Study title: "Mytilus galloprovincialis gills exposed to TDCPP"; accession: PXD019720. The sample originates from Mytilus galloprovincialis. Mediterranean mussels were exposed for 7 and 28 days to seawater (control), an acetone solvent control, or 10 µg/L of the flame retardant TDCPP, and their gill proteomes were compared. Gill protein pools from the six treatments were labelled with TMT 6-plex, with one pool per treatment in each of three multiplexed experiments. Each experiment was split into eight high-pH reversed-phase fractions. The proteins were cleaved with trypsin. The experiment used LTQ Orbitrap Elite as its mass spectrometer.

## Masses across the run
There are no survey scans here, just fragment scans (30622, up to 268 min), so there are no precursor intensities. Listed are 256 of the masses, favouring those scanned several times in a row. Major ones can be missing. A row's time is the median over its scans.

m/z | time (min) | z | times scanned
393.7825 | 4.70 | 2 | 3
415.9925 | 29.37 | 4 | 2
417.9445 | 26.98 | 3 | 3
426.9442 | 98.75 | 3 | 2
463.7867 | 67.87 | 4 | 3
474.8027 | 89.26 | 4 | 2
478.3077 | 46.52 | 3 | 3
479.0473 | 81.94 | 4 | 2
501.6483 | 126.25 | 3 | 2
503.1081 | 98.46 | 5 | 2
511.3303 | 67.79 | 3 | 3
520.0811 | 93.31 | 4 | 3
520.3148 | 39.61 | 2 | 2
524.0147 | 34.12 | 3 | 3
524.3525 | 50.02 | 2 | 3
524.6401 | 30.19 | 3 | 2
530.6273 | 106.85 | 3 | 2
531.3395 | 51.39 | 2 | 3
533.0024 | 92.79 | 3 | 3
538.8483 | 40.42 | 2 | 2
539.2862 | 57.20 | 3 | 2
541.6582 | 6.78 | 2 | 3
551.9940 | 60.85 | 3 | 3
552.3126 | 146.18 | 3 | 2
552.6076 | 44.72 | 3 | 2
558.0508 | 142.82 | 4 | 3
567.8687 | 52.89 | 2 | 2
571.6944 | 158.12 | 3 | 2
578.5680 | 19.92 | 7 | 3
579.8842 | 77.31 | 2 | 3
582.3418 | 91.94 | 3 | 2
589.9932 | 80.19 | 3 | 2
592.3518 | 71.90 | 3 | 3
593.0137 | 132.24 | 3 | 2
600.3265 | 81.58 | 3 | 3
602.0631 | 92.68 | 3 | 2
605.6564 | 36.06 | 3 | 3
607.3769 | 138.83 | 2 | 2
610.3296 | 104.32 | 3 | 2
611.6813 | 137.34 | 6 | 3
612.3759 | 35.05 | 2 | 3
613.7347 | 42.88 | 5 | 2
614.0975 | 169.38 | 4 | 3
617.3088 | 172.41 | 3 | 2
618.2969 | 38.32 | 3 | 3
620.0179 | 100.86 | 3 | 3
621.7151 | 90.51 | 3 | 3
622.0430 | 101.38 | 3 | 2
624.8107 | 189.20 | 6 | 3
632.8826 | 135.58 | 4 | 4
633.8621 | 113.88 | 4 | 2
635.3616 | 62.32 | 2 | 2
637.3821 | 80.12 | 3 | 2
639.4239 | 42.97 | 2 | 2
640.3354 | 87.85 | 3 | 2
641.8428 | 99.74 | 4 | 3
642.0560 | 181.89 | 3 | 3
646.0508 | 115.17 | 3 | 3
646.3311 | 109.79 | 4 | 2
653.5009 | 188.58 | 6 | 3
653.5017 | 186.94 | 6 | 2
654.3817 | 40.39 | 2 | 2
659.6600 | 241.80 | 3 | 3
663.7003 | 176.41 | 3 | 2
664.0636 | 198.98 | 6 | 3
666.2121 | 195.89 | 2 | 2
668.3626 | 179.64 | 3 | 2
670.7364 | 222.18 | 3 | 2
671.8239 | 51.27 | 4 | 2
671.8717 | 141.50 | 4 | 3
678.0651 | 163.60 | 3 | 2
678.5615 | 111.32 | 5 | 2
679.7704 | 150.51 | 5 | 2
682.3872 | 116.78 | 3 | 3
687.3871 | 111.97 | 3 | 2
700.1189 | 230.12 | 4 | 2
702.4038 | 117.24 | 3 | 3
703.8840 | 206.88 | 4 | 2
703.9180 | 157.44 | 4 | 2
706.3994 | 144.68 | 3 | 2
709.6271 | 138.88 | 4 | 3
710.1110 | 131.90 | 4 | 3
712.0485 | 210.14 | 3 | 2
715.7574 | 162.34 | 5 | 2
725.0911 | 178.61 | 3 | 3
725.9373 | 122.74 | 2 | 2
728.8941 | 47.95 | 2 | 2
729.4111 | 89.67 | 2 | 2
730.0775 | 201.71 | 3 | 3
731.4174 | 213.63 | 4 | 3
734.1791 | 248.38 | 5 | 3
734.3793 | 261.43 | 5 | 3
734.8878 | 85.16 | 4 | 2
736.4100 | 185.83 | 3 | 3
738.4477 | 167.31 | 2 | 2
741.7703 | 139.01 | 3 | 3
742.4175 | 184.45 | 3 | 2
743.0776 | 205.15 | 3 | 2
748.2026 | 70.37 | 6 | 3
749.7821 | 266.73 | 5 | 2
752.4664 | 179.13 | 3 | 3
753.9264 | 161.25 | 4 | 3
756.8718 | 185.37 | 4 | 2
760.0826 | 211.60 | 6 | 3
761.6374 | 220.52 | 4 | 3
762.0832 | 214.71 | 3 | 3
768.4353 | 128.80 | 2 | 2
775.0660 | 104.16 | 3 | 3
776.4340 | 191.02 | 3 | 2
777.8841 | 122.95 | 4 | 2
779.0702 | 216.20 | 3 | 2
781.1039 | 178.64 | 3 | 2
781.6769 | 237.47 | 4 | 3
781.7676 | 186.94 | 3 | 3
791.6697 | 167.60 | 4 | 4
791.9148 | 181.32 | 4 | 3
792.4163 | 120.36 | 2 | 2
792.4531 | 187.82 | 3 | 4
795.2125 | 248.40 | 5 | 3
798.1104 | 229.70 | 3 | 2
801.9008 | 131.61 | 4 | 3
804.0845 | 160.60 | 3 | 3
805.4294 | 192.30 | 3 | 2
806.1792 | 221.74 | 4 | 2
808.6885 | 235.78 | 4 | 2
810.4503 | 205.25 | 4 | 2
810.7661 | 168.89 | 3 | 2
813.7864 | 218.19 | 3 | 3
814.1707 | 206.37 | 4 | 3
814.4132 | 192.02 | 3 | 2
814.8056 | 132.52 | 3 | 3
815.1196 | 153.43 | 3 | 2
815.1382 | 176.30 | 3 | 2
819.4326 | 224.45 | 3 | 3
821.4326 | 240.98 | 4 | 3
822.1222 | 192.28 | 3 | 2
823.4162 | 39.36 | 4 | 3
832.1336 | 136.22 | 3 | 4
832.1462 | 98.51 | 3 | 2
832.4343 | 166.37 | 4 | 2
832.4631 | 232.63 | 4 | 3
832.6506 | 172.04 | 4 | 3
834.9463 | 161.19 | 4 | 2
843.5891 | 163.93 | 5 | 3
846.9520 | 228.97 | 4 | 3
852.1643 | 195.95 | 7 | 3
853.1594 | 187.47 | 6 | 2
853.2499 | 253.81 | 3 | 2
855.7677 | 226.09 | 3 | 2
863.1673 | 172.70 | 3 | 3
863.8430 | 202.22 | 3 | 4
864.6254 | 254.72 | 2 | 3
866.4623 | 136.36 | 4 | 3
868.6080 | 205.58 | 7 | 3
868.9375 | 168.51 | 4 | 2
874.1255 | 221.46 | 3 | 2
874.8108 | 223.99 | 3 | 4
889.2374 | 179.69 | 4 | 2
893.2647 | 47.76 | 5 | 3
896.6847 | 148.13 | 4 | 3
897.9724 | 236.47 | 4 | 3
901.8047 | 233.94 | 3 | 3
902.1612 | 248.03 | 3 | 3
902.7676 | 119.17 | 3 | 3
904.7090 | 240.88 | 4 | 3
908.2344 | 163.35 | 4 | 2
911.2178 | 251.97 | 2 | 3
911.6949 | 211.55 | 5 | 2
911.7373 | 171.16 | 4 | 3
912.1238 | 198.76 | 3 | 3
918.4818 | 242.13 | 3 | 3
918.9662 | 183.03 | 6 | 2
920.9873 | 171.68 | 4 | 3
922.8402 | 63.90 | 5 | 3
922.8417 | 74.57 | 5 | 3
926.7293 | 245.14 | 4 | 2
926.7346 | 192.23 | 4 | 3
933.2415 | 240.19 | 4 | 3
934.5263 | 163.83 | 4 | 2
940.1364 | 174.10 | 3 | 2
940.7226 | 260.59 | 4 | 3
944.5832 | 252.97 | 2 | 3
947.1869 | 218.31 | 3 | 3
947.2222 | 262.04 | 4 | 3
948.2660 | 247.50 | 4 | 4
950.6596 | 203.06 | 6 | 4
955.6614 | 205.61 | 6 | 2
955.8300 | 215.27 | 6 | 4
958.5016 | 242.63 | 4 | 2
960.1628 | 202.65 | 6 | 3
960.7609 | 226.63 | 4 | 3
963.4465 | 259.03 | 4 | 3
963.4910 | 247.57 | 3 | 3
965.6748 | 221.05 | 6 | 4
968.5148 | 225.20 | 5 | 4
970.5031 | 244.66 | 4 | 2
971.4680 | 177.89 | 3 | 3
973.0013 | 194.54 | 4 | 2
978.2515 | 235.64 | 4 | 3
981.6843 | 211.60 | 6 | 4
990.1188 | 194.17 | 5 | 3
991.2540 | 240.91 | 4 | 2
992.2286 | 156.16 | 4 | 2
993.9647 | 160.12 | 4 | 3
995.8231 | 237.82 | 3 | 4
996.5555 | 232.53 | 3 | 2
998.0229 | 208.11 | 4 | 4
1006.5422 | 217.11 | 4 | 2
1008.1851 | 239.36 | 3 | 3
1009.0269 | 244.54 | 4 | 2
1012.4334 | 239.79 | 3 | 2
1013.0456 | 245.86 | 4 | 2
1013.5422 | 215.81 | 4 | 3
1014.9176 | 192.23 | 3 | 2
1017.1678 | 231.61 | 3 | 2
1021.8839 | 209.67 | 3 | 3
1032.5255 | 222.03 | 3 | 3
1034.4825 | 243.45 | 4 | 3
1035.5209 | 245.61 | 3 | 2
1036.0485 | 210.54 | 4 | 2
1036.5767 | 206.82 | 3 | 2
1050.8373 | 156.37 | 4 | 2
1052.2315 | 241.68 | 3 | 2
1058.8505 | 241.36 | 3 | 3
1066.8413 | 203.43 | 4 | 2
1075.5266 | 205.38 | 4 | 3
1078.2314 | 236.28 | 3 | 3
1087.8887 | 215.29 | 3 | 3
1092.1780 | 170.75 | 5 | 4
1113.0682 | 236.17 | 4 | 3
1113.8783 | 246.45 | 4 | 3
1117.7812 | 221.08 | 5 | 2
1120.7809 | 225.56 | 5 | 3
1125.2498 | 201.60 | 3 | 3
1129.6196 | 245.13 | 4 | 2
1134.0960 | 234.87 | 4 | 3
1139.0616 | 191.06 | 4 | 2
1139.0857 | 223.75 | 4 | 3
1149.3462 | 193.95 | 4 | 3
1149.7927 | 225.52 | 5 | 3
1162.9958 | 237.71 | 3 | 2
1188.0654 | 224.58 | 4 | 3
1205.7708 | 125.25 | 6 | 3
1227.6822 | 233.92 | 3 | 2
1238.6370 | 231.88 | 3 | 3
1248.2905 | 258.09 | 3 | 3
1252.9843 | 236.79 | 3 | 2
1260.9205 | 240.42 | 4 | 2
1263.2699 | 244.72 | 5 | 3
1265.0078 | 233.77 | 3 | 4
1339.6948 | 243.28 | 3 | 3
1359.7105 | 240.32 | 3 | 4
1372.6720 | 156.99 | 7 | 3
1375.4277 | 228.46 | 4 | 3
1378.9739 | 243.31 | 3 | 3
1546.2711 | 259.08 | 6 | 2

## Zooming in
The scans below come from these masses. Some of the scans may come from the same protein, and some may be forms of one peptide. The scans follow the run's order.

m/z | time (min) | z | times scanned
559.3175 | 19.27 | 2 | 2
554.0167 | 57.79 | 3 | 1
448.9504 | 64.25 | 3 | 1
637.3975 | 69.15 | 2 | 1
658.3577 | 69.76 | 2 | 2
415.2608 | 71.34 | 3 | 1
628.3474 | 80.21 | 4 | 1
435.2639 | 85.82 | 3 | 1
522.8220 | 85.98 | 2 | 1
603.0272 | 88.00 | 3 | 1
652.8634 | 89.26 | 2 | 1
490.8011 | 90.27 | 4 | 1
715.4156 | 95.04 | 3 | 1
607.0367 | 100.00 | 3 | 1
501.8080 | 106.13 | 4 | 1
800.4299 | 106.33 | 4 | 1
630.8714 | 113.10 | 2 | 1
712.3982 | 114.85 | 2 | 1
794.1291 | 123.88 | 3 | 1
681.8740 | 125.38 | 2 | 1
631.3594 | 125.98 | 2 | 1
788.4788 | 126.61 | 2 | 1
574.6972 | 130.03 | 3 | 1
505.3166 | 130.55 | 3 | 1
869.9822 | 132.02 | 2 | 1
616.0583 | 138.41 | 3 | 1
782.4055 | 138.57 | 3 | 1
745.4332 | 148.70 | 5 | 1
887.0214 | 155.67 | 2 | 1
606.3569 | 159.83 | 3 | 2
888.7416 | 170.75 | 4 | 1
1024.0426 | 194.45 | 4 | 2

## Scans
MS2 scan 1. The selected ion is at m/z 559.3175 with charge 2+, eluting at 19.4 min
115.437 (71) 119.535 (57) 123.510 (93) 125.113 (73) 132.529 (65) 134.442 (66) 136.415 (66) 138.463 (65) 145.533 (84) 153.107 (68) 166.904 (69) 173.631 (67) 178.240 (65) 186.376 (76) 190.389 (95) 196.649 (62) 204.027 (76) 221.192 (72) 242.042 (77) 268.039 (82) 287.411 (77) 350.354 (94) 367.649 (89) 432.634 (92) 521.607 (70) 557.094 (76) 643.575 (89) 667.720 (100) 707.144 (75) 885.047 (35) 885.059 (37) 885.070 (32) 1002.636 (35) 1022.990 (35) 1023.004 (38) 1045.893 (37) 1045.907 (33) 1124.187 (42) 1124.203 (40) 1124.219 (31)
Rank 1: unassigned

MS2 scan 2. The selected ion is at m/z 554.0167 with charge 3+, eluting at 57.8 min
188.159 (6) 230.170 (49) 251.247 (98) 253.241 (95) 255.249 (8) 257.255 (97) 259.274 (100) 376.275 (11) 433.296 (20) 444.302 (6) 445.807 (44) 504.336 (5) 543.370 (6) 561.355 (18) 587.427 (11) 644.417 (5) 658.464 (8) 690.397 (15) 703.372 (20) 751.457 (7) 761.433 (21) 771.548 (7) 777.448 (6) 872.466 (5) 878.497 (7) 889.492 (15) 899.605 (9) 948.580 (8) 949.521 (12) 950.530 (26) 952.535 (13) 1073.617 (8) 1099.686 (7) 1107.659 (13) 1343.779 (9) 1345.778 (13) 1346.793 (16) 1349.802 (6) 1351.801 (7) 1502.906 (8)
Rank 1: [TMT6plex]-K[TMT6plex]ALQAEQGK[TMT6plex]
Assignment confidence: almost certain
Assigned peaks:
m/z 230.17: whole tag
m/z 376.28: y(1)
m/z 433.30: y(2)
m/z 561.36: y(3)
m/z 587.43: b(1)
m/z 658.46: b(2)
m/z 690.40: y(4)
m/z 761.43: y(5)
m/z 771.55: b(3)
m/z 872.47: y(6)-17
m/z 889.49: y(6)
m/z 899.61: b(4)
m/z 1073.62: y(8)
m/z 1099.69: b(6)

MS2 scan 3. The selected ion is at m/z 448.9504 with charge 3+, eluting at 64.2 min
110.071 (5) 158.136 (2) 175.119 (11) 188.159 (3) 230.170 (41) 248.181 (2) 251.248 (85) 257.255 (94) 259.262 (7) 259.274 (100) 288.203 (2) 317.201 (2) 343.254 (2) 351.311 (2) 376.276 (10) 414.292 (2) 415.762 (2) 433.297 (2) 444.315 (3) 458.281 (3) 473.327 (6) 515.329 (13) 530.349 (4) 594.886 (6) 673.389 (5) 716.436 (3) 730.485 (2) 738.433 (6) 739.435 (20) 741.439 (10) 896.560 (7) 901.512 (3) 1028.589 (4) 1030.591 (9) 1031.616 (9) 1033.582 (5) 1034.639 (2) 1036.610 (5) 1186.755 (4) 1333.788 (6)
Rank 1: [TMT6plex]-GK[TMT6plex]ADINIR
Assignment confidence: about even
Assigned peaks:
m/z 175.12: y(1)
m/z 230.17: whole tag
m/z 288.20: y(2)
m/z 415.76: b(4)(2+)
m/z 515.33: y(4)

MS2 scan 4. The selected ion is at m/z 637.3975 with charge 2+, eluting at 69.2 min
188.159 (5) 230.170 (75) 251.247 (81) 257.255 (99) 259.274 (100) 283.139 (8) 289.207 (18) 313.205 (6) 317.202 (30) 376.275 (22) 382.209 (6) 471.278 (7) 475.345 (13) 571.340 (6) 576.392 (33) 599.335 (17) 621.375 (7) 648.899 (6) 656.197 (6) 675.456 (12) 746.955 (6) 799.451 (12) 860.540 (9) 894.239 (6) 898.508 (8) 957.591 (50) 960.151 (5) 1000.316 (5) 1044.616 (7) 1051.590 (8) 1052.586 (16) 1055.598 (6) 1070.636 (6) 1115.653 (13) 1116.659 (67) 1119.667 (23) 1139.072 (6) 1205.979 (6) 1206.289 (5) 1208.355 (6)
Rank 1: [TMT6plex]-SPGQVTVK[TMT6plex]
Assignment confidence: almost certain
Assigned peaks:
m/z 230.17: whole tag
m/z 283.14: internal PGQ
m/z 289.21: a(1)
m/z 317.20: b(1)
m/z 376.28: y(1)
m/z 382.21: internal PGQV
m/z 471.28: b(3)
m/z 475.35: y(2)
m/z 571.34: a(4)
m/z 576.39: y(3)
m/z 599.34: b(4)
m/z 675.46: y(4)
m/z 799.45: b(6)
m/z 860.54: y(6)
m/z 957.59: y(7)

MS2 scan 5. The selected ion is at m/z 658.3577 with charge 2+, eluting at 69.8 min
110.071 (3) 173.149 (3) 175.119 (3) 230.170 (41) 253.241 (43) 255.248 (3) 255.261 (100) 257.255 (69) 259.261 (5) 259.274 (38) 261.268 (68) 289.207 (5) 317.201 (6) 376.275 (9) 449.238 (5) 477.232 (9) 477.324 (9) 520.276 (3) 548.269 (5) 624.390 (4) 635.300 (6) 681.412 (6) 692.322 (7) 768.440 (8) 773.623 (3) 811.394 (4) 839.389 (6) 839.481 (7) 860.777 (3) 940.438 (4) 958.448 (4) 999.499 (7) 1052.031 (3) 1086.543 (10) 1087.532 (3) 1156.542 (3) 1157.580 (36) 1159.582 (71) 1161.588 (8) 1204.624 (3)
Rank 1: [TMT6plex]-SC[Carbamidomethyl]ASGFTK[TMT6plex]
Assignment confidence: almost certain
Assigned peaks:
m/z 230.17: whole tag
m/z 289.21: a(1)
m/z 317.20: b(1)
m/z 376.28: y(1)
m/z 449.24: a(2)
m/z 477.23: b(2)
m/z 477.32: y(2)
m/z 520.28: a(3)
m/z 548.27: b(3)
m/z 624.39: y(3)
m/z 635.30: b(4)
m/z 681.41: y(4)
m/z 692.32: b(5)
m/z 768.44: y(5)
m/z 811.39: a(6)
m/z 839.39: b(6)
m/z 839.48: y(6)
m/z 940.44: b(7)

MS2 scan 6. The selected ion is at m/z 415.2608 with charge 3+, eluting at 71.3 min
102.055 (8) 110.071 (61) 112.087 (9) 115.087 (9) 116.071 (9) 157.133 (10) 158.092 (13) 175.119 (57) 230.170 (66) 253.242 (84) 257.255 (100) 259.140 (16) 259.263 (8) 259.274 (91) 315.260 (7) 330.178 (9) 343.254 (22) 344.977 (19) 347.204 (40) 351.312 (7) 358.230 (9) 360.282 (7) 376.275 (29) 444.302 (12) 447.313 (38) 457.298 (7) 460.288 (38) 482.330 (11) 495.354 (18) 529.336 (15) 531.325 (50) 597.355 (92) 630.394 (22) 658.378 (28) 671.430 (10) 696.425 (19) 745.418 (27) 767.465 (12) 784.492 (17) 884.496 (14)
Rank 1: [TMT6plex]-LRDVAIATR
Assignment confidence: almost certain
Assigned peaks:
m/z 112.09: imm(R-17)
m/z 158.09: y(1)-17
m/z 175.12: y(1)
m/z 230.17: whole tag
m/z 259.14: y(2)-17
m/z 315.26: a(1)
m/z 330.18: y(3)-17
m/z 343.25: b(1)
m/z 347.20: y(3)
m/z 460.29: y(4)
m/z 482.33: b(2)-17
m/z 531.33: y(5)
m/z 597.36: b(3)-17
m/z 630.39: y(6)
m/z 696.43: b(4)-17
m/z 745.42: y(7)
m/z 767.47: b(5)-17
m/z 784.49: b(5)
m/z 884.50: y(8)-17

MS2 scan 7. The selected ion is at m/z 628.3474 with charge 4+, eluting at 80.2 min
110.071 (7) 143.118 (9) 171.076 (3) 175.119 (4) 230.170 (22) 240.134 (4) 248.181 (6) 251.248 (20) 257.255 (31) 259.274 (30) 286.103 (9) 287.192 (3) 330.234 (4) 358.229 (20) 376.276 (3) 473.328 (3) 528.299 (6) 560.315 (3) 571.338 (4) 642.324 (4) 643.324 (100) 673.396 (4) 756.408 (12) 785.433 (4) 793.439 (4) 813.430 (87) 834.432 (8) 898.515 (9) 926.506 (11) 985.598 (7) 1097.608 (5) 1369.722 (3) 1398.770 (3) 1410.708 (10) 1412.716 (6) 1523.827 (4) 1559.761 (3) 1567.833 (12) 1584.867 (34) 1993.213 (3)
Rank 1: [TMT6plex]-GAP[Oxidation]GDLGLP[Oxidation]GTDGRP[Oxidation]GIK[TMT6plex]GP[Oxidation]R
Assignment confidence: about even
Assigned peaks:
m/z 171.08: internal P[Oxidation]G
m/z 175.12: y(1)
m/z 230.17: whole tag
m/z 286.10: internal P[Oxidation]GD
m/z 287.19: b(1)
m/z 330.23: a(2)
m/z 358.23: b(2)
m/z 528.30: b(4)
m/z 643.32: b(5)
m/z 756.41: b(6)
m/z 785.43: a(7)
m/z 813.43: b(7)
m/z 898.52: a(8)
m/z 926.51: b(8)
m/z 985.60: y(7)
m/z 1567.83: y(13)-17
m/z 1584.87: y(13)

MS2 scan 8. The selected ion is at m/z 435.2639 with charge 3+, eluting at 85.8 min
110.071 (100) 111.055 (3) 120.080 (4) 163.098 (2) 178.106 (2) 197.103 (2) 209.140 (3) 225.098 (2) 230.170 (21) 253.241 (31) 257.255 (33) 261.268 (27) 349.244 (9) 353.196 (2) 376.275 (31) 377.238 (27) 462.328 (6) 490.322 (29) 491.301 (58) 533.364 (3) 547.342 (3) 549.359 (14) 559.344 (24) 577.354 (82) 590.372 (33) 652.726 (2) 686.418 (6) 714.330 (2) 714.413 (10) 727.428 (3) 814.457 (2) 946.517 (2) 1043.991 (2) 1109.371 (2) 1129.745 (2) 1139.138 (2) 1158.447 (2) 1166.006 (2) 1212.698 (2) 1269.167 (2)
Rank 1: [TMT6plex]-FLSHVDK[TMT6plex]
Assignment confidence: almost certain
Assigned peaks:
m/z 110.07: imm(H)
m/z 120.08: imm(F)
m/z 197.10: internal SH-28
m/z 225.10: internal SH
m/z 230.17: whole tag
m/z 349.24: a(1)
m/z 376.28: y(1)
m/z 377.24: b(1)
m/z 462.33: a(2)
m/z 490.32: b(2)
m/z 491.30: y(2)
m/z 549.36: a(3)
m/z 559.34: b(3)-18
m/z 577.35: b(3)
m/z 590.37: y(3)
m/z 686.42: a(4)
m/z 714.41: b(4)
m/z 727.43: y(4)
m/z 814.46: y(5)

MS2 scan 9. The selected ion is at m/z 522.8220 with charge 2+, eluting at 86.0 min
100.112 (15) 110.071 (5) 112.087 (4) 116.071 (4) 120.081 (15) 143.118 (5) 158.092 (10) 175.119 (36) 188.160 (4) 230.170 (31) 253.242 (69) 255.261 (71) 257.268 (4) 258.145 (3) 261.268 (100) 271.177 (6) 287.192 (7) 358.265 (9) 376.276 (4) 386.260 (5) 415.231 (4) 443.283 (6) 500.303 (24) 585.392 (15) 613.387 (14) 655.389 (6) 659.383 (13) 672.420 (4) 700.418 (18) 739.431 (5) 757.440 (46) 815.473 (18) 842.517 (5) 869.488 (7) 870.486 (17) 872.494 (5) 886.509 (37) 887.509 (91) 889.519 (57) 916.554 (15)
Rank 1: [TMT6plex]-GVGGLSGLR
Assignment confidence: almost certain
Assigned peaks:
m/z 112.09: imm(R-17)
m/z 158.09: y(1)-17
m/z 175.12: y(1)
m/z 230.17: whole tag
m/z 258.15: internal GLS
m/z 271.18: y(2)-17
m/z 287.19: b(1)
m/z 358.27: a(2)
m/z 386.26: b(2)
m/z 415.23: y(4)-17
m/z 443.28: b(3)
m/z 500.30: b(4)
m/z 585.39: a(5)
m/z 613.39: b(5)
m/z 659.38: y(7)
m/z 672.42: a(6)
m/z 700.42: b(6)
m/z 739.43: b(7)-18
m/z 757.44: b(7)

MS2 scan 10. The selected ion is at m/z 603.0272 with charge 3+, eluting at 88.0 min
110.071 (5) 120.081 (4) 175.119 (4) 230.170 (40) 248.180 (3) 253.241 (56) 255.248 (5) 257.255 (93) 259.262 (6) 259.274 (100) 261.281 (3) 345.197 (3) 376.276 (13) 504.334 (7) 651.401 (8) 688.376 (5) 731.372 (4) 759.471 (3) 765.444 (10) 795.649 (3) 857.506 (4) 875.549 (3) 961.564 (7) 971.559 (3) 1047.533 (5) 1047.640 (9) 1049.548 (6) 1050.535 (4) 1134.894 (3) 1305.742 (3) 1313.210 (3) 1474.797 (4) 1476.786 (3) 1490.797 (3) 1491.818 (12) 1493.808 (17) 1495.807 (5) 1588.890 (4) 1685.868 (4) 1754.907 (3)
Rank 1: [TMT6plex]-DGK[TMT6plex]SPVNFQK[TMT6plex]
Assignment confidence: highly likely
Assigned peaks:
m/z 120.08: imm(F)
m/z 230.17: whole tag
m/z 345.20: b(1)
m/z 376.28: y(1)
m/z 504.33: y(2)
m/z 651.40: y(3)
m/z 759.47: b(3)
m/z 765.44: y(4)
m/z 961.56: y(6)

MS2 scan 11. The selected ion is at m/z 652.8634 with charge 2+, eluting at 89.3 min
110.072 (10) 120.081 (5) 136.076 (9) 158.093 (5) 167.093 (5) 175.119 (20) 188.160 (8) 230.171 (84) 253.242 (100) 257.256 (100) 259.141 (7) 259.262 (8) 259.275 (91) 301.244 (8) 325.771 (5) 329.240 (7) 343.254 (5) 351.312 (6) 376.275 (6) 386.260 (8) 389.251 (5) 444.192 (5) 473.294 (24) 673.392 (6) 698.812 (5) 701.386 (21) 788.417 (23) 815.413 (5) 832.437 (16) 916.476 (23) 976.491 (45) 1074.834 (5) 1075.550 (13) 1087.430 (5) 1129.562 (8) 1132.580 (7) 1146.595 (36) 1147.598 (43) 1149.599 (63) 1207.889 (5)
Rank 1: [TMT6plex]-VGSPMSQITR
Assignment confidence: almost certain
Assigned peaks:
m/z 158.09: y(1)-17
m/z 175.12: y(1)
m/z 230.17: whole tag
m/z 259.14: y(2)-17
m/z 301.24: a(1)
m/z 329.24: b(1)
m/z 386.26: b(2)
m/z 389.25: y(3)
m/z 444.19: internal PMSQ
m/z 473.29: b(3)
m/z 673.39: a(5)
m/z 701.39: b(5)
m/z 788.42: b(6)
m/z 815.41: y(7)-17
m/z 832.44: y(7)
m/z 916.48: b(7)
m/z 976.49: y(9)

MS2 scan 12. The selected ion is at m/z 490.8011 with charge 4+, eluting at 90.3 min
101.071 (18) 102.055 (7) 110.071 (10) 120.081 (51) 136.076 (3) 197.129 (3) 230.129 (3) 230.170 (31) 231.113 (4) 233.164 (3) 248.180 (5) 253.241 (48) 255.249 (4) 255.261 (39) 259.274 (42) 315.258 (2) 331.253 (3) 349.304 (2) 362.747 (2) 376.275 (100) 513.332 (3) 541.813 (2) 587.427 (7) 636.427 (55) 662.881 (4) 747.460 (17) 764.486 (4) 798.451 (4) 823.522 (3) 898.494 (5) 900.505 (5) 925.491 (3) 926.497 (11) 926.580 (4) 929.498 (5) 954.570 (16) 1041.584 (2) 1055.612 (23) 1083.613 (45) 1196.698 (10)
Rank 1: [TMT6plex]-K[TMT6plex]HTEEIQFLK[TMT6plex]
Assignment confidence: almost certain
Assigned peaks:
m/z 101.07: imm(Q)
m/z 102.06: imm(E)
m/z 110.07: imm(H)
m/z 120.08: imm(F)
m/z 230.17: whole tag
m/z 362.75: b(2)(2+)
m/z 376.28: y(1)
m/z 587.43: b(1)
m/z 636.43: y(3)
m/z 662.88: b(7)(2+)
m/z 747.46: y(4)-17
m/z 764.49: y(4)
m/z 926.58: a(4)
m/z 954.57: b(4)
m/z 1083.61: b(5)
m/z 1196.70: b(6)

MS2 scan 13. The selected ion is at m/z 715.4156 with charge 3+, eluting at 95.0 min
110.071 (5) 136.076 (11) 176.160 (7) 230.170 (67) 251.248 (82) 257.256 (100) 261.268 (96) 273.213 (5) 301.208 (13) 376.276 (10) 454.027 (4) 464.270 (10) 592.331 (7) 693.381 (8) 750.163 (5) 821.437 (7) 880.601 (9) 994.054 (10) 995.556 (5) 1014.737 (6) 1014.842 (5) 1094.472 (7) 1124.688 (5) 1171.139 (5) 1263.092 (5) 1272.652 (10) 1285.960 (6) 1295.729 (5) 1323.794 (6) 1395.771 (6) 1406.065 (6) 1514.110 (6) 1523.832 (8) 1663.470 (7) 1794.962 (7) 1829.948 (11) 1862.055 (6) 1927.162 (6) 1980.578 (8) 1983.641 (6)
Rank 1: [TMT6plex]-AYQTQTVNEFK[TMT6plex]K[TMT6plex]
Assignment confidence: highly likely
Assigned peaks:
m/z 136.08: imm(Y)
m/z 230.17: whole tag
m/z 273.21: a(1)
m/z 301.21: b(1)
m/z 376.28: y(1)
m/z 464.27: b(2)
m/z 592.33: b(3)
m/z 693.38: b(4)
m/z 821.44: b(5)
m/z 880.60: y(3)
m/z 1323.79: y(7)

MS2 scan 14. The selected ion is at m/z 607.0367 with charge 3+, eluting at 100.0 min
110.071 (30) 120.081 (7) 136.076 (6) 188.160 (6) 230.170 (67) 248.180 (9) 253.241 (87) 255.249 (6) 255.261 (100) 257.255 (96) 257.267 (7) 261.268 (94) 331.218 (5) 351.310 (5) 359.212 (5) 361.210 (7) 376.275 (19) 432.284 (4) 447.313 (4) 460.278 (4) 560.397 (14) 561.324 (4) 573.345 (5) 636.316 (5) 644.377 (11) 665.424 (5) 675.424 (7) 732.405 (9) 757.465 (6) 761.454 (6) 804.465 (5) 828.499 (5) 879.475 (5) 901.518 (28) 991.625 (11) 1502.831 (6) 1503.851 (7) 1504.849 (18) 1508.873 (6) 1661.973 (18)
Rank 1: [TMT6plex]-MVTK[TMT6plex]PEDALK[TMT6plex]
Assignment confidence: highly likely
Assigned peaks:
m/z 230.17: whole tag
m/z 361.21: b(1)
m/z 376.28: y(1)
m/z 432.28: a(2)
m/z 460.28: b(2)
m/z 560.40: y(3)
m/z 561.32: b(3)
m/z 675.42: y(4)
m/z 804.47: y(5)
m/z 901.52: y(6)

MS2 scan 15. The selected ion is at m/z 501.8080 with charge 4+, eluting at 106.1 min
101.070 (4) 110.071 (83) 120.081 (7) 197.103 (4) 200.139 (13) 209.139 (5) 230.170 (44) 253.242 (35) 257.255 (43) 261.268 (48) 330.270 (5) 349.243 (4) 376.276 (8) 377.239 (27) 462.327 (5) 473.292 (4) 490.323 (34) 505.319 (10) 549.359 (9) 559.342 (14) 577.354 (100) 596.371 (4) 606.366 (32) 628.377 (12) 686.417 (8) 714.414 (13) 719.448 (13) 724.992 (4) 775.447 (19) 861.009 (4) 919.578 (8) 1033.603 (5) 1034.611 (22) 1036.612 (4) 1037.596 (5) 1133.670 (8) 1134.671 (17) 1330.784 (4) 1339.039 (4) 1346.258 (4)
Against scan 8, the neutral mass is about 700.43 Da heavier. The peaks in common include scan 8's b(1), b(2), b(3), b(4) and y(1).
Rank 1: [TMT6plex]-FLSHVDK[TMT6plex]ITEK[TMT6plex]
Assignment confidence: almost certain
Assigned peaks:
m/z 110.07: imm(H)
m/z 120.08: imm(F)
m/z 230.17: whole tag
m/z 349.24: a(1)
m/z 376.28: y(1)
m/z 377.24: b(1)
m/z 462.33: a(2)
m/z 473.29: internal DK[TMT6plex]
m/z 490.32: b(2)
m/z 505.32: y(2)
m/z 549.36: a(3)
m/z 559.34: b(3)-18
m/z 577.35: b(3)
m/z 596.37: y(6)(2+)
m/z 606.37: y(3)
m/z 686.42: a(4)
m/z 714.41: b(4)
m/z 719.45: y(4)

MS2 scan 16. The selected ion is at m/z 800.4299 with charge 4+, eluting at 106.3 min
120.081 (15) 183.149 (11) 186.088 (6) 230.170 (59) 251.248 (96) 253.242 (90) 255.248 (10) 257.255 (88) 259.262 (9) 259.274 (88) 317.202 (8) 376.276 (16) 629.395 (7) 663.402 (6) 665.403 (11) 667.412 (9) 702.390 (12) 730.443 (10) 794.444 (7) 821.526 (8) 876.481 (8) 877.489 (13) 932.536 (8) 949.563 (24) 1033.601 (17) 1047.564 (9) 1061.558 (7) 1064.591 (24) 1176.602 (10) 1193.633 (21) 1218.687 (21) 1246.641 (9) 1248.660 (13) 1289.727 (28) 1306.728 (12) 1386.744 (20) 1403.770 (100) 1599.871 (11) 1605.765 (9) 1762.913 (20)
Rank 1: [TMT6plex]-SFK[TMT6plex]PDNAAFSSGQPLEDTTTNRK[TMT6plex]
Assignment confidence: almost certain
Assigned peaks:
m/z 120.08: imm(F)
m/z 186.09: internal NA
m/z 230.17: whole tag
m/z 317.20: b(1)
m/z 376.28: y(1)
m/z 629.40: y(3)-17
m/z 702.39: y(10)(2+)
m/z 730.44: y(4)-17
m/z 821.53: b(3)
m/z 932.54: y(6)-17
m/z 949.56: y(6)
m/z 1033.60: b(5)
m/z 1047.56: y(7)-17
m/z 1064.59: y(7)
m/z 1176.60: y(8)-17
m/z 1193.63: y(8)
m/z 1218.69: b(7)
m/z 1289.73: b(8)
m/z 1306.73: y(9)
m/z 1386.74: y(10)-17
m/z 1403.77: y(10)
m/z 1762.91: y(14)

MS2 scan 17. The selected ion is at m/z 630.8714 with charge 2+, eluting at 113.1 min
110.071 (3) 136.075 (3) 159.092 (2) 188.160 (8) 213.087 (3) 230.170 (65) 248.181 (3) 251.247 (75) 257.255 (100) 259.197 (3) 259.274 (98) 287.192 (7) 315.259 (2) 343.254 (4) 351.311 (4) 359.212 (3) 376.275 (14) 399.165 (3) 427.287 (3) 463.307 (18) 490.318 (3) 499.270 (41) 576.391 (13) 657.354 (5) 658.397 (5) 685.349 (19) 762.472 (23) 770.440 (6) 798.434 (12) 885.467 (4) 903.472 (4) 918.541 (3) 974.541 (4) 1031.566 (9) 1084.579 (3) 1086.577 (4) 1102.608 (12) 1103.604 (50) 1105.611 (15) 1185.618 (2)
Rank 1: [TMT6plex]-GPDWISK[TMT6plex]
Assignment confidence: almost certain
Assigned peaks:
m/z 159.09: imm(W)
m/z 230.17: whole tag
m/z 259.20: a(1)
m/z 287.19: b(1)
m/z 376.28: y(1)
m/z 399.17: internal PDW
m/z 463.31: y(2)
m/z 499.27: b(3)
m/z 576.39: y(3)
m/z 657.35: a(4)
m/z 685.35: b(4)
m/z 762.47: y(4)
m/z 770.44: a(5)
m/z 798.43: b(5)
m/z 885.47: b(6)
m/z 974.54: y(6)

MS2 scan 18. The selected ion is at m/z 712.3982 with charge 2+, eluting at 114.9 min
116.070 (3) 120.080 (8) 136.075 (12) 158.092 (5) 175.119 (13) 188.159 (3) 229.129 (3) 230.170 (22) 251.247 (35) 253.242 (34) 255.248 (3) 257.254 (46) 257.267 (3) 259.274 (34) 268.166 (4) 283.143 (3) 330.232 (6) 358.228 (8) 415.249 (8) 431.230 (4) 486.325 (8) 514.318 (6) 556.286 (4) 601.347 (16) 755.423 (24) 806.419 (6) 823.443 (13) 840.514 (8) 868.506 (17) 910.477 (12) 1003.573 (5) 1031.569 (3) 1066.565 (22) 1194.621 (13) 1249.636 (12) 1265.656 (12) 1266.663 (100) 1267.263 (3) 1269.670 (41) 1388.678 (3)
Rank 1: [TMT6plex]-QGVSPGIYFAR
Assignment confidence: almost certain
Assigned peaks:
m/z 120.08: imm(F)
m/z 136.08: imm(Y)
m/z 158.09: y(1)-17
m/z 175.12: y(1)
m/z 229.13: y(2)-17
m/z 230.17: whole tag
m/z 268.17: internal PGI
m/z 330.23: a(1)
m/z 358.23: b(1)
m/z 415.25: b(2)
m/z 431.23: internal PGIY
m/z 486.33: a(3)
m/z 514.32: b(3)
m/z 556.29: y(4)
m/z 601.35: b(4)
m/z 755.42: b(6)
m/z 806.42: y(7)-17
m/z 823.44: y(7)
m/z 840.51: a(7)
m/z 868.51: b(7)
m/z 910.48: y(8)
m/z 1003.57: a(8)
m/z 1031.57: b(8)
m/z 1066.57: y(10)

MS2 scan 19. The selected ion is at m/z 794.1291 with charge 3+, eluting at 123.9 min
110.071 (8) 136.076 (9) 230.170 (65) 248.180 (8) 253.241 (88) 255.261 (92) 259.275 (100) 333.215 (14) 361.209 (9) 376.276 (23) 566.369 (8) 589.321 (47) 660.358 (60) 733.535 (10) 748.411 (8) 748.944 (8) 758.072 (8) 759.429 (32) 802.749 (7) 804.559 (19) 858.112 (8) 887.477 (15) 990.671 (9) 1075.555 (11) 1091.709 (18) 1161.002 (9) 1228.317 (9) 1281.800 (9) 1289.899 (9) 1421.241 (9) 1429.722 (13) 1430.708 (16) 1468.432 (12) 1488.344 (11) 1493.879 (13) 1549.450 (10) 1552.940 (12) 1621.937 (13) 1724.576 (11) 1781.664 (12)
Rank 1: [TMT6plex]-MIDAVQTSDVTSVAK[TMT6plex]K[TMT6plex]
Assignment confidence: almost certain
Assigned peaks:
m/z 230.17: whole tag
m/z 333.22: a(1)
m/z 361.21: b(1)
m/z 376.28: y(1)
m/z 589.32: b(3)
m/z 660.36: b(4)
m/z 733.54: y(2)
m/z 759.43: b(5)
m/z 804.56: y(3)
m/z 887.48: b(6)
m/z 990.67: y(5)
m/z 1075.56: b(8)
m/z 1091.71: y(6)
m/z 1493.88: y(10)
m/z 1621.94: y(11)

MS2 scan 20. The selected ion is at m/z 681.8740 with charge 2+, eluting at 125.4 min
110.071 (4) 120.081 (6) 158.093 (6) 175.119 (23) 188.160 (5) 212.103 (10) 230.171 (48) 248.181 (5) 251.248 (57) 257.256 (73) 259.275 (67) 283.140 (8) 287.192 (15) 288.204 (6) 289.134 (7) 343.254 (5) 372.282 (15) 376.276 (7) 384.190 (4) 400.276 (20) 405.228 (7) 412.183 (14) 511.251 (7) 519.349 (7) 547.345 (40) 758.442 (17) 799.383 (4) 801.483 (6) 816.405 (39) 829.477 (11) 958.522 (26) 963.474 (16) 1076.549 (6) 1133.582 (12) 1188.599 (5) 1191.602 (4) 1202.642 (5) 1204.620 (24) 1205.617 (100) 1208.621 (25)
Rank 1: [TMT6plex]-GIFPNAEVMR
Assignment confidence: almost certain
Assigned peaks:
m/z 120.08: imm(F)
m/z 158.09: y(1)-17
m/z 175.12: y(1)
m/z 230.17: whole tag
m/z 283.14: internal PNA
m/z 287.19: b(1)
m/z 289.13: y(2)-17
m/z 372.28: a(2)
m/z 400.28: b(2)
m/z 405.23: y(3)
m/z 412.18: internal PNAE
m/z 511.25: internal PNAEV
m/z 519.35: a(3)
m/z 547.35: b(3)
m/z 758.44: b(5)
m/z 799.38: y(7)-17
m/z 801.48: a(6)
m/z 816.41: y(7)
m/z 829.48: b(6)
m/z 958.52: b(7)
m/z 963.47: y(8)
m/z 1076.55: y(9)

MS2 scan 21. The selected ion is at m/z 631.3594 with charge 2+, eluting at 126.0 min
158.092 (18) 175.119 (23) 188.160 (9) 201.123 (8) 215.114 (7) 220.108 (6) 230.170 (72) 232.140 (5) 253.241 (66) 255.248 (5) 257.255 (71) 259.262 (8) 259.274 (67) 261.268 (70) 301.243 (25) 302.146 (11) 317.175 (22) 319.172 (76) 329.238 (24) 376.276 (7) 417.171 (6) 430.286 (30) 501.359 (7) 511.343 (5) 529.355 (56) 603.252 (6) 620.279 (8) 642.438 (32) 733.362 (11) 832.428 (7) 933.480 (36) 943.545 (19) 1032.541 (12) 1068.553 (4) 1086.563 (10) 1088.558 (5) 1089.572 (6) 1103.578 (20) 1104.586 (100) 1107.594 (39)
Rank 1: [TMT6plex]-VTVIWDSGR
Assignment confidence: almost certain
Assigned peaks:
m/z 158.09: y(1)-17
m/z 175.12: y(1)
m/z 201.12: internal TV
m/z 215.11: y(2)-17
m/z 230.17: whole tag
m/z 232.14: y(2)
m/z 301.24: a(1)
m/z 302.15: y(3)-17
m/z 319.17: y(3)
m/z 329.24: b(1)
m/z 417.17: y(4)-17
m/z 430.29: b(2)
m/z 501.36: a(3)
m/z 511.34: b(3)-18
m/z 529.36: b(3)
m/z 603.25: y(5)-17
m/z 620.28: y(5)
m/z 642.44: b(4)
m/z 733.36: y(6)
m/z 832.43: y(7)
m/z 933.48: y(8)
m/z 943.55: b(6)

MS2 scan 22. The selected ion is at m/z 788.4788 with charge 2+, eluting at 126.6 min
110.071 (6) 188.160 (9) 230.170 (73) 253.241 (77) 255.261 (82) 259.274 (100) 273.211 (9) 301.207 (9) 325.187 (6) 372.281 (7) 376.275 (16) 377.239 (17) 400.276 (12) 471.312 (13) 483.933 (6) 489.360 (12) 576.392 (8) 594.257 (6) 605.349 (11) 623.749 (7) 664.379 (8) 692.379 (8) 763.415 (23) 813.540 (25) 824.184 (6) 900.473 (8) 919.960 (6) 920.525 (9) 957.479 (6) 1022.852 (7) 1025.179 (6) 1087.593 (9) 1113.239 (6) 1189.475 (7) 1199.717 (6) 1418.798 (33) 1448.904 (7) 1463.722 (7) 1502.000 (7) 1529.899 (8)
Rank 1: [TMT6plex]-FVESAPQVIK[TMT6plex]
Assignment confidence: almost certain
Assigned peaks:
m/z 230.17: whole tag
m/z 376.28: y(1)
m/z 377.24: b(1)
m/z 489.36: y(2)
m/z 605.35: b(3)
m/z 692.38: b(4)
m/z 763.42: b(5)
m/z 813.54: y(5)
m/z 1087.59: b(8)
m/z 1199.72: y(9)

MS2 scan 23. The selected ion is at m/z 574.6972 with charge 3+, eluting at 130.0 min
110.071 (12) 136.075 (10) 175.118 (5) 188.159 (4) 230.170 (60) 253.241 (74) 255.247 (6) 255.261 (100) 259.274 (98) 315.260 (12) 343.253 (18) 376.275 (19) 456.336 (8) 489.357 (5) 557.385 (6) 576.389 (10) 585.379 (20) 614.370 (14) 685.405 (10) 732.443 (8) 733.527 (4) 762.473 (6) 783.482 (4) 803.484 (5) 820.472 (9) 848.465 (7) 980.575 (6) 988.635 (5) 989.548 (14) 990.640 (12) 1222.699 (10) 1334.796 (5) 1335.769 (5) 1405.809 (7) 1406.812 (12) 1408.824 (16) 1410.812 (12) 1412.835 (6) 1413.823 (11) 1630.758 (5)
Rank 1: [TMT6plex]-LLEFAADK[TMT6plex]K[TMT6plex]
Assignment confidence: almost certain
Assigned peaks:
m/z 230.17: whole tag
m/z 315.26: a(1)
m/z 343.25: b(1)
m/z 376.28: y(1)
m/z 456.34: b(2)
m/z 557.39: a(3)
m/z 585.38: b(3)
m/z 732.44: b(4)
m/z 733.53: y(2)
m/z 803.48: b(5)
m/z 989.55: b(7)
m/z 990.64: y(5)

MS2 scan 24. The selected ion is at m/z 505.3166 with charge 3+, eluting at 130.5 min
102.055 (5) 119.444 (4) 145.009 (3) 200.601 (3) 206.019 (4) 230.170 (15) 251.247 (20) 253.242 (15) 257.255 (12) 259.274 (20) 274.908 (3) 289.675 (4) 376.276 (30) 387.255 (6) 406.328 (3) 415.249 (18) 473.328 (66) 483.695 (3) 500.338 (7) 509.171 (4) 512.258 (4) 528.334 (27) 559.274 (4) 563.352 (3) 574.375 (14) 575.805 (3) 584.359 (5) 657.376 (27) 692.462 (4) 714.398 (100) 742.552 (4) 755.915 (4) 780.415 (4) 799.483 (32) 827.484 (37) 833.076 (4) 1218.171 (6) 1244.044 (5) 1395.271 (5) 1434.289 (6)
Rank 1: [TMT6plex]-GQLEGLITPK[TMT6plex]
Assignment confidence: almost certain
Assigned peaks:
m/z 102.06: imm(E)
m/z 230.17: whole tag
m/z 376.28: y(1)
m/z 387.26: a(2)
m/z 415.25: b(2)
m/z 473.33: y(2)
m/z 500.34: a(3)
m/z 528.33: b(3)
m/z 574.38: y(3)
m/z 657.38: b(4)
m/z 714.40: b(5)
m/z 799.48: a(6)
m/z 827.48: b(6)

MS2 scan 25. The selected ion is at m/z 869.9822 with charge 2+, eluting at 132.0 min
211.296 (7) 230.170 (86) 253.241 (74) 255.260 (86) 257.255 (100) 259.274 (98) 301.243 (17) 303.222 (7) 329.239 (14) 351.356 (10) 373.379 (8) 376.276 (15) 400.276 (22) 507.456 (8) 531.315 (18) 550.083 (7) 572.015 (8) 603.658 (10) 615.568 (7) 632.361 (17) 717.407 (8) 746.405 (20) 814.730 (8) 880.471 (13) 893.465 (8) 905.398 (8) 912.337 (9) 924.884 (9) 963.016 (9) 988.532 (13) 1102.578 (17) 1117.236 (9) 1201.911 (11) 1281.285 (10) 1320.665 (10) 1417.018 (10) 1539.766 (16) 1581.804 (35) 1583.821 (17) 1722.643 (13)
Rank 1: [TMT6plex]-VAMTNIENFNK[TMT6plex]
Assignment confidence: almost certain
Assigned peaks:
m/z 230.17: whole tag
m/z 301.24: a(1)
m/z 329.24: b(1)
m/z 376.28: y(1)
m/z 400.28: b(2)
m/z 531.32: b(3)
m/z 632.36: b(4)
m/z 746.41: b(5)
m/z 880.47: y(5)
m/z 988.53: b(7)
m/z 1102.58: b(8)

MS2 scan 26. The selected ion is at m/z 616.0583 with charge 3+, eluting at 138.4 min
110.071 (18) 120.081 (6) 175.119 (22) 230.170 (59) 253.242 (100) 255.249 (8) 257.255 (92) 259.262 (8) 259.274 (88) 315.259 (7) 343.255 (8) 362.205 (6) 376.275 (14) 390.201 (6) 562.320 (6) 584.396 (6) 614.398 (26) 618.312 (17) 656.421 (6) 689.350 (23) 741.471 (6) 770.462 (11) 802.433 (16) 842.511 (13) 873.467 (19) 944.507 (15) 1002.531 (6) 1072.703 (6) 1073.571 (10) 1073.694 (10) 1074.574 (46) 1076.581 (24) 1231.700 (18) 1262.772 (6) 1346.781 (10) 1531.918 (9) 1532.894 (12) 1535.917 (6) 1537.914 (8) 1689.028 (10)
Rank 1: [TMT6plex]-LGALADTLEK[TMT6plex]K[TMT6plex]
Assignment confidence: highly likely
Assigned peaks:
m/z 230.17: whole tag
m/z 315.26: a(1)
m/z 343.26: b(1)
m/z 376.28: y(1)
m/z 584.40: b(4)
m/z 770.46: b(6)
m/z 1262.77: y(7)

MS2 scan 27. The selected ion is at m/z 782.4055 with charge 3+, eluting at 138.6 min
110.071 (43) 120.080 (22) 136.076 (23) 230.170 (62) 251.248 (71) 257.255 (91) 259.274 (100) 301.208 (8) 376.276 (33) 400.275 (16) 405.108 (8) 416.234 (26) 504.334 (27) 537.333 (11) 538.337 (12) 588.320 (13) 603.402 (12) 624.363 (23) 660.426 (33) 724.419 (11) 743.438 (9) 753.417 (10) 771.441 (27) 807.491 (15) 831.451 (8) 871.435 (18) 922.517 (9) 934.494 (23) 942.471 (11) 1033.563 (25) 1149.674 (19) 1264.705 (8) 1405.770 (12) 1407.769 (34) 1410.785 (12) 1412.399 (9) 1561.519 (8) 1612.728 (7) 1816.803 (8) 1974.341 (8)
Rank 1: [TMT6plex]-GLHSFYVTC[Carbamidomethyl]EDFGVQK[TMT6plex]
Assignment confidence: almost certain
Assigned peaks:
m/z 110.07: imm(H)
m/z 120.08: imm(F)
m/z 136.08: imm(Y)
m/z 230.17: whole tag
m/z 376.28: y(1)
m/z 400.28: b(2)
m/z 405.11: internal C[Carbamidomethyl]ED
m/z 504.33: y(2)
m/z 537.33: b(3)
m/z 603.40: y(3)
m/z 624.36: b(4)
m/z 660.43: y(4)
m/z 743.44: a(5)
m/z 753.42: b(5)-18
m/z 771.44: b(5)
m/z 807.49: y(5)
m/z 922.52: y(6)
m/z 934.49: b(6)
m/z 1033.56: b(7)

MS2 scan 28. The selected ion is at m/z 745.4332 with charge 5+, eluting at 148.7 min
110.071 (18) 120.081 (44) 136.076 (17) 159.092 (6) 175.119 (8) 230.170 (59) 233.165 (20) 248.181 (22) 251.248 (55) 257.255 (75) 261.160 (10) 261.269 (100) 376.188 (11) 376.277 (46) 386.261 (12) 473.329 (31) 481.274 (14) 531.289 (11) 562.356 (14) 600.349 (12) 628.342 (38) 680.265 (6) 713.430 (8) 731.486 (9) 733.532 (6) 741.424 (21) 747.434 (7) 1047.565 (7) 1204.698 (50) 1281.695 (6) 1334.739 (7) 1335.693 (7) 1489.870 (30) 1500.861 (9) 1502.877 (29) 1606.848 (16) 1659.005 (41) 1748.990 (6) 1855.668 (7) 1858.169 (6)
Rank 1: [TMT6plex]-K[TMT6plex]QDN[Deamidated]GEGFLGTVIFVPK[TMT6plex]PGSDDK[TMT6plex]K[TMT6plex]
Assignment confidence: more likely than not
Assigned peaks:
m/z 120.08: imm(F)
m/z 230.17: whole tag
m/z 376.28: y(1)
m/z 733.53: y(2)
m/z 1204.70: y(7)
m/z 1335.69: b(8)
m/z 1606.85: b(11)
m/z 1659.01: y(9)

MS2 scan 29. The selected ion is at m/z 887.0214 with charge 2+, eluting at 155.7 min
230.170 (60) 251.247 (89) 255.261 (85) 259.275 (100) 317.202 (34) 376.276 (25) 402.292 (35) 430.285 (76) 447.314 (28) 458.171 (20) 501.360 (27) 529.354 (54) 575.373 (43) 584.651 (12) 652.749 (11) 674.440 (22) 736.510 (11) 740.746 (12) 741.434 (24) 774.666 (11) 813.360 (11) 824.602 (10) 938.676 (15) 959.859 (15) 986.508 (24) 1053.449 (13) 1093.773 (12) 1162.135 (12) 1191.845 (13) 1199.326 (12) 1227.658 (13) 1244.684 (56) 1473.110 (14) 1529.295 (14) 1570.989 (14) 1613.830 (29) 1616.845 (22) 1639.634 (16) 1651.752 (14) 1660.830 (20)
Rank 1: [TMT6plex]-SLVPDMNLVQAK[TMT6plex]
Assignment confidence: almost certain
Assigned peaks:
m/z 230.17: whole tag
m/z 317.20: b(1)
m/z 376.28: y(1)
m/z 402.29: a(2)
m/z 430.29: b(2)
m/z 447.31: y(2)
m/z 458.17: internal PDMN
m/z 501.36: a(3)
m/z 529.35: b(3)
m/z 575.37: y(3)
m/z 674.44: y(4)
m/z 741.43: b(5)
m/z 986.51: b(7)
m/z 1227.66: y(9)-17
m/z 1244.68: y(9)

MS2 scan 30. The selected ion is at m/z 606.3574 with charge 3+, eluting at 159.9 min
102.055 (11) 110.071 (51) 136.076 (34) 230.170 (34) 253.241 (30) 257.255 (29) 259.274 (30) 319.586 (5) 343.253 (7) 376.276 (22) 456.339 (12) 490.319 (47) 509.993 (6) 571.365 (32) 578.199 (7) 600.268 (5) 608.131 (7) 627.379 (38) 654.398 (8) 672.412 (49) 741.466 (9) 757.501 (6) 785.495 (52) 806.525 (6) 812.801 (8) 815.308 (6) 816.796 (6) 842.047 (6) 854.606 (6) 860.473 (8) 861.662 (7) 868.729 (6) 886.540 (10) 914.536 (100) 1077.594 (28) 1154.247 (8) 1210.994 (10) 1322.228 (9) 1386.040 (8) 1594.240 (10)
Rank 1: [TMT6plex]-LLDTLEYLHNK[TMT6plex]
Assignment confidence: almost certain
Assigned peaks:
m/z 102.06: imm(E)
m/z 110.07: imm(H)
m/z 136.08: imm(Y)
m/z 230.17: whole tag
m/z 343.25: b(1)
m/z 376.28: y(1)
m/z 456.34: b(2)
m/z 490.32: y(2)
m/z 571.37: b(3)
m/z 627.38: y(3)
m/z 654.40: b(4)-18
m/z 672.41: b(4)
m/z 757.50: a(5)
m/z 785.50: b(5)
m/z 886.54: a(6)
m/z 914.54: b(6)
m/z 1077.59: b(7)

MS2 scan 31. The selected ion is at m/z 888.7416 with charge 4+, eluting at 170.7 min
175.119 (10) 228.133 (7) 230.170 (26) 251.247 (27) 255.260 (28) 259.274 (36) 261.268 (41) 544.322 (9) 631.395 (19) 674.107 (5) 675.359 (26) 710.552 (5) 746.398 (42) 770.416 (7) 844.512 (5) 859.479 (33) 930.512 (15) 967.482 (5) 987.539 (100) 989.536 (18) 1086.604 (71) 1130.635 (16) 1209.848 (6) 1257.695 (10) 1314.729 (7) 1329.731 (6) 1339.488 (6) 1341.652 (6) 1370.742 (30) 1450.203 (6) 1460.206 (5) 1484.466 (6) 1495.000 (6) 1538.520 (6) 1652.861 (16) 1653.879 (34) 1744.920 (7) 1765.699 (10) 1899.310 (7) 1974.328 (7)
Rank 1: [TMT6plex]-AVEK[TMT6plex]EDK[TMT6plex]PEADPGQGGGIVGALAMALANR
Assignment confidence: highly likely
Assigned peaks:
m/z 175.12: y(1)
m/z 228.13: internal GGI
m/z 230.17: whole tag
m/z 544.32: y(5)
m/z 675.36: y(6)
m/z 746.40: y(7)
m/z 859.48: y(8)
m/z 930.51: y(9)
m/z 987.54: y(10)
m/z 1086.60: y(11)
m/z 1130.64: b(6)
m/z 1370.74: y(15)
m/z 1652.86: y(18)

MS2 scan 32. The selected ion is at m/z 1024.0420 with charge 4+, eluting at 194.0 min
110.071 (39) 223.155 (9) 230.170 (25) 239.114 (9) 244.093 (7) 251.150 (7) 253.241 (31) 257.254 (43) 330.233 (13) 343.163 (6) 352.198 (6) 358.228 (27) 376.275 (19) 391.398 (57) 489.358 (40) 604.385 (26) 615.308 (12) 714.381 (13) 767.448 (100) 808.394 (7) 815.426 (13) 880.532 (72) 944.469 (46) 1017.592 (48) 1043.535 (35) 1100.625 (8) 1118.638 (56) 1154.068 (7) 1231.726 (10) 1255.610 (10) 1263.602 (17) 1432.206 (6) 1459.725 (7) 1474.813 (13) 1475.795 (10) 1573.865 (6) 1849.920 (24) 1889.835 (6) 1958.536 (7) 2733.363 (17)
Rank 1: [TMT6plex]-GAPC[Carbamidomethyl]VTEVPDRPVGEGPPFNLTVNEITHLYDLK[TMT6plex]
Assignment confidence: almost certain
Assigned peaks:
m/z 110.07: imm(H)
m/z 223.16: internal HL-28
m/z 230.17: whole tag
m/z 239.11: internal TH
m/z 244.09: internal NE
m/z 251.15: internal HL
m/z 330.23: a(2)
m/z 343.16: internal VNE
m/z 352.20: internal ITH
m/z 358.23: b(2)
m/z 376.28: y(1)
m/z 489.36: y(2)
m/z 604.39: y(3)
m/z 615.31: b(4)
m/z 714.38: b(5)
m/z 767.45: y(4)
m/z 815.43: b(6)
m/z 880.53: y(5)
m/z 944.47: b(7)
m/z 1017.59: y(6)
m/z 1043.54: b(8)
m/z 1100.63: y(7)-18
m/z 1118.64: y(7)
m/z 1231.73: y(8)
m/z 1255.61: b(10)
m/z 1474.81: y(10)
m/z 1573.87: y(11)
m/z 2733.36: b(24)

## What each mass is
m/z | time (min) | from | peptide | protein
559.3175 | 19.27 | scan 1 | no label | -
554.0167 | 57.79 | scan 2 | [TMT6plex]-K[TMT6plex]ALQAEQGK[TMT6plex] | Dynein light intermediate chain, axonemal (A0A8B6HSL7)
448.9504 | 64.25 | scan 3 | [TMT6plex]-GK[TMT6plex]ADINIR (uncertain) | Poly [ADP-ribose] polymerase (A0A8B6CDI4), if the peptide is right
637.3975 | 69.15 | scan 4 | [TMT6plex]-SPGQVTVK[TMT6plex] | Nuclear pore complex protein Nup210 (A0A8B6F7I0)
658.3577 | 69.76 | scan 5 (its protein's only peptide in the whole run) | [TMT6plex]-SC[Carbamidomethyl]ASGFTK[TMT6plex] | Uncharacterized protein (A0A8B6BZV6) (rests on one peptide)
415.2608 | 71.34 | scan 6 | [TMT6plex]-LRDVAIATR | ATPase family AAA domain-containing protein 3A/B (A0A8B6EWB3)
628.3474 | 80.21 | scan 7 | [TMT6plex]-GAP[Oxidation]GDLGLP[Oxidation]GTDGRP[Oxidation]GIK[TMT6plex]GP[Oxidation]R (only a guess) | Collagen, type IV, alpha (A0A8B6CMT7), if the peptide is right
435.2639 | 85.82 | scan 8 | [TMT6plex]-FLSHVDK[TMT6plex] | thiopurine S-methyltransferase (A0A8B6DL36)
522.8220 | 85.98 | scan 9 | [TMT6plex]-GVGGLSGLR | Collagen, type IV, alpha (A0A8B6CMT7)
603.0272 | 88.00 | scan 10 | [TMT6plex]-DGK[TMT6plex]SPVNFQK[TMT6plex] | Transgelin-like protein-6 (A0A0K0YB42)
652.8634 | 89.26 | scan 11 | [TMT6plex]-VGSPMSQITR | Acylphosphatase (A0A8B6DM29)
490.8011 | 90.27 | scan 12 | [TMT6plex]-K[TMT6plex]HTEEIQFLK[TMT6plex] | Dynein light intermediate chain, axonemal (A0A8B6HSL7)
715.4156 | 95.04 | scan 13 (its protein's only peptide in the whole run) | [TMT6plex]-AYQTQTVNEFK[TMT6plex]K[TMT6plex] | Ubiquitin carboxyl-terminal hydrolase 47 (A0A8B6CI02) (rests on one peptide)
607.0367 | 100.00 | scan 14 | [TMT6plex]-MVTK[TMT6plex]PEDALK[TMT6plex] | ATPase family AAA domain-containing protein 3A/B (A0A8B6EWB3)
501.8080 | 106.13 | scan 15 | [TMT6plex]-FLSHVDK[TMT6plex]ITEK[TMT6plex] | thiopurine S-methyltransferase (A0A8B6DL36)
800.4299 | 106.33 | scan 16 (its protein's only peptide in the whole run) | [TMT6plex]-SFK[TMT6plex]PDNAAFSSGQPLEDTTTNRK[TMT6plex] | Uncharacterized protein (A0A8B6H2V7) (rests on one peptide)
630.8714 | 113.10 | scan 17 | [TMT6plex]-GPDWISK[TMT6plex] | Poly [ADP-ribose] polymerase (A0A8B6CDI4)
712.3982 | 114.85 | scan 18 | [TMT6plex]-QGVSPGIYFAR | Collagen, type IV, alpha (A0A8B6CMT7)
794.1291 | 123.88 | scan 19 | [TMT6plex]-MIDAVQTSDVTSVAK[TMT6plex]K[TMT6plex] | Ubiquinol-cytochrome c reductase core subunit 2 (A0A8B6BL03)
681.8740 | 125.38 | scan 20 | [TMT6plex]-GIFPNAEVMR | Poly [ADP-ribose] polymerase (A0A8B6CDI4)
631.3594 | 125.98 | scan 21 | [TMT6plex]-VTVIWDSGR | Poly [ADP-ribose] polymerase (A0A8B6CDI4)
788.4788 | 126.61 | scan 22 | [TMT6plex]-FVESAPQVIK[TMT6plex] | Large ribosomal subunit protein bL12m (A0A8B6DAJ6)
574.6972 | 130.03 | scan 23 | [TMT6plex]-LLEFAADK[TMT6plex]K[TMT6plex] | Large ribosomal subunit protein bL12m (A0A8B6DAJ6)
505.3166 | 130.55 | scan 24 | [TMT6plex]-GQLEGLITPK[TMT6plex] | Dynein light intermediate chain, axonemal (A0A8B6HSL7)
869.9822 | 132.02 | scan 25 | [TMT6plex]-VAMTNIENFNK[TMT6plex] | Transgelin-like protein-6 (A0A0K0YB42)
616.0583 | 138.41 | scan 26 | [TMT6plex]-LGALADTLEK[TMT6plex]K[TMT6plex] | Dynein regulatory complex subunit 4 (A0A8B6FMQ5)
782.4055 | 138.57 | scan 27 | [TMT6plex]-GLHSFYVTC[Carbamidomethyl]EDFGVQK[TMT6plex] | Nuclear pore complex protein Nup210 (A0A8B6F7I0)
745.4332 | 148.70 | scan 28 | [TMT6plex]-K[TMT6plex]QDN[Deamidated]GEGFLGTVIFVPK[TMT6plex]PGSDDK[TMT6plex]K[TMT6plex] (uncertain) | Poly [ADP-ribose] polymerase (A0A8B6CDI4), if the peptide is right
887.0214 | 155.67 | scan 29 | [TMT6plex]-SLVPDMNLVQAK[TMT6plex] | Large ribosomal subunit protein bL12m (A0A8B6DAJ6)
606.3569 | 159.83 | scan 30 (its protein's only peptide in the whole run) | [TMT6plex]-LLDTLEYLHNK[TMT6plex] | non-specific serine/threonine protein kinase (A0A8B6E3Z5) (rests on one peptide)
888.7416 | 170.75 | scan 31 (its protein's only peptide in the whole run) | [TMT6plex]-AVEK[TMT6plex]EDK[TMT6plex]PEADPGQGGGIVGALAMALANR | Wiskott-Aldrich syndrome protein (A0A8B6BI43) (rests on one peptide)
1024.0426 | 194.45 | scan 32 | [TMT6plex]-GAPC[Carbamidomethyl]VTEVPDRPVGEGPPFNLTVNEITHLYDLK[TMT6plex] | thiopurine S-methyltransferase (A0A8B6DL36)

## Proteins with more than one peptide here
- Scans 2, 12 and 24: 3 peptides of Dynein light intermediate chain, axonemal (MGAL_10B056931, A0A8B6HSL7). These scans cover residues 177-185, 230-239 and 247-256 of its 258 residues.
- Scans 4 and 27: 2 peptides of Nuclear pore complex protein Nup210 (MGAL_10B008439, A0A8B6F7I0). These scans cover residues 632-647 and 1223-1230 of its 1887 residues.
- Scans 6 and 14: 2 peptides of ATPase family AAA domain-containing protein 3A/B (MGAL_10B032973, A0A8B6EWB3). These scans cover residues 302-311 and 323-331 of its 497 residues.
- Scans 8, 15 and 32: 3 peptides of thiopurine S-methyltransferase (MGAL_10B062599, A0A8B6DL36). These scans cover residues 23-33 and 150-182 of its 214 residues.
- Scans 9 and 18: 2 peptides of Collagen, type IV, alpha (MGAL_10B012425, A0A8B6CMT7). These scans cover residues 43-51 and 1505-1515 of its 1734 residues. Scan 7 may belong here too.
- Scans 10 and 25: 2 peptides of Transgelin-like protein-6 (A0A0K0YB42). These scans cover residues 80-89 and 96-106 of its 166 residues.
- Scans 17, 20 and 21: 3 peptides of Poly [ADP-ribose] polymerase (MGAL_10B083871, A0A8B6CDI4). These scans cover residues 21-27, 52-60 and 158-167 of its 1012 residues. Scans 3 and 28 may belong here too.
- Scans 22, 23 and 29: 3 peptides of Large ribosomal subunit protein bL12m (MGAL_10B083196, A0A8B6DAJ6). These scans cover residues 121-129, 138-149 and 151-160 of its 185 residues.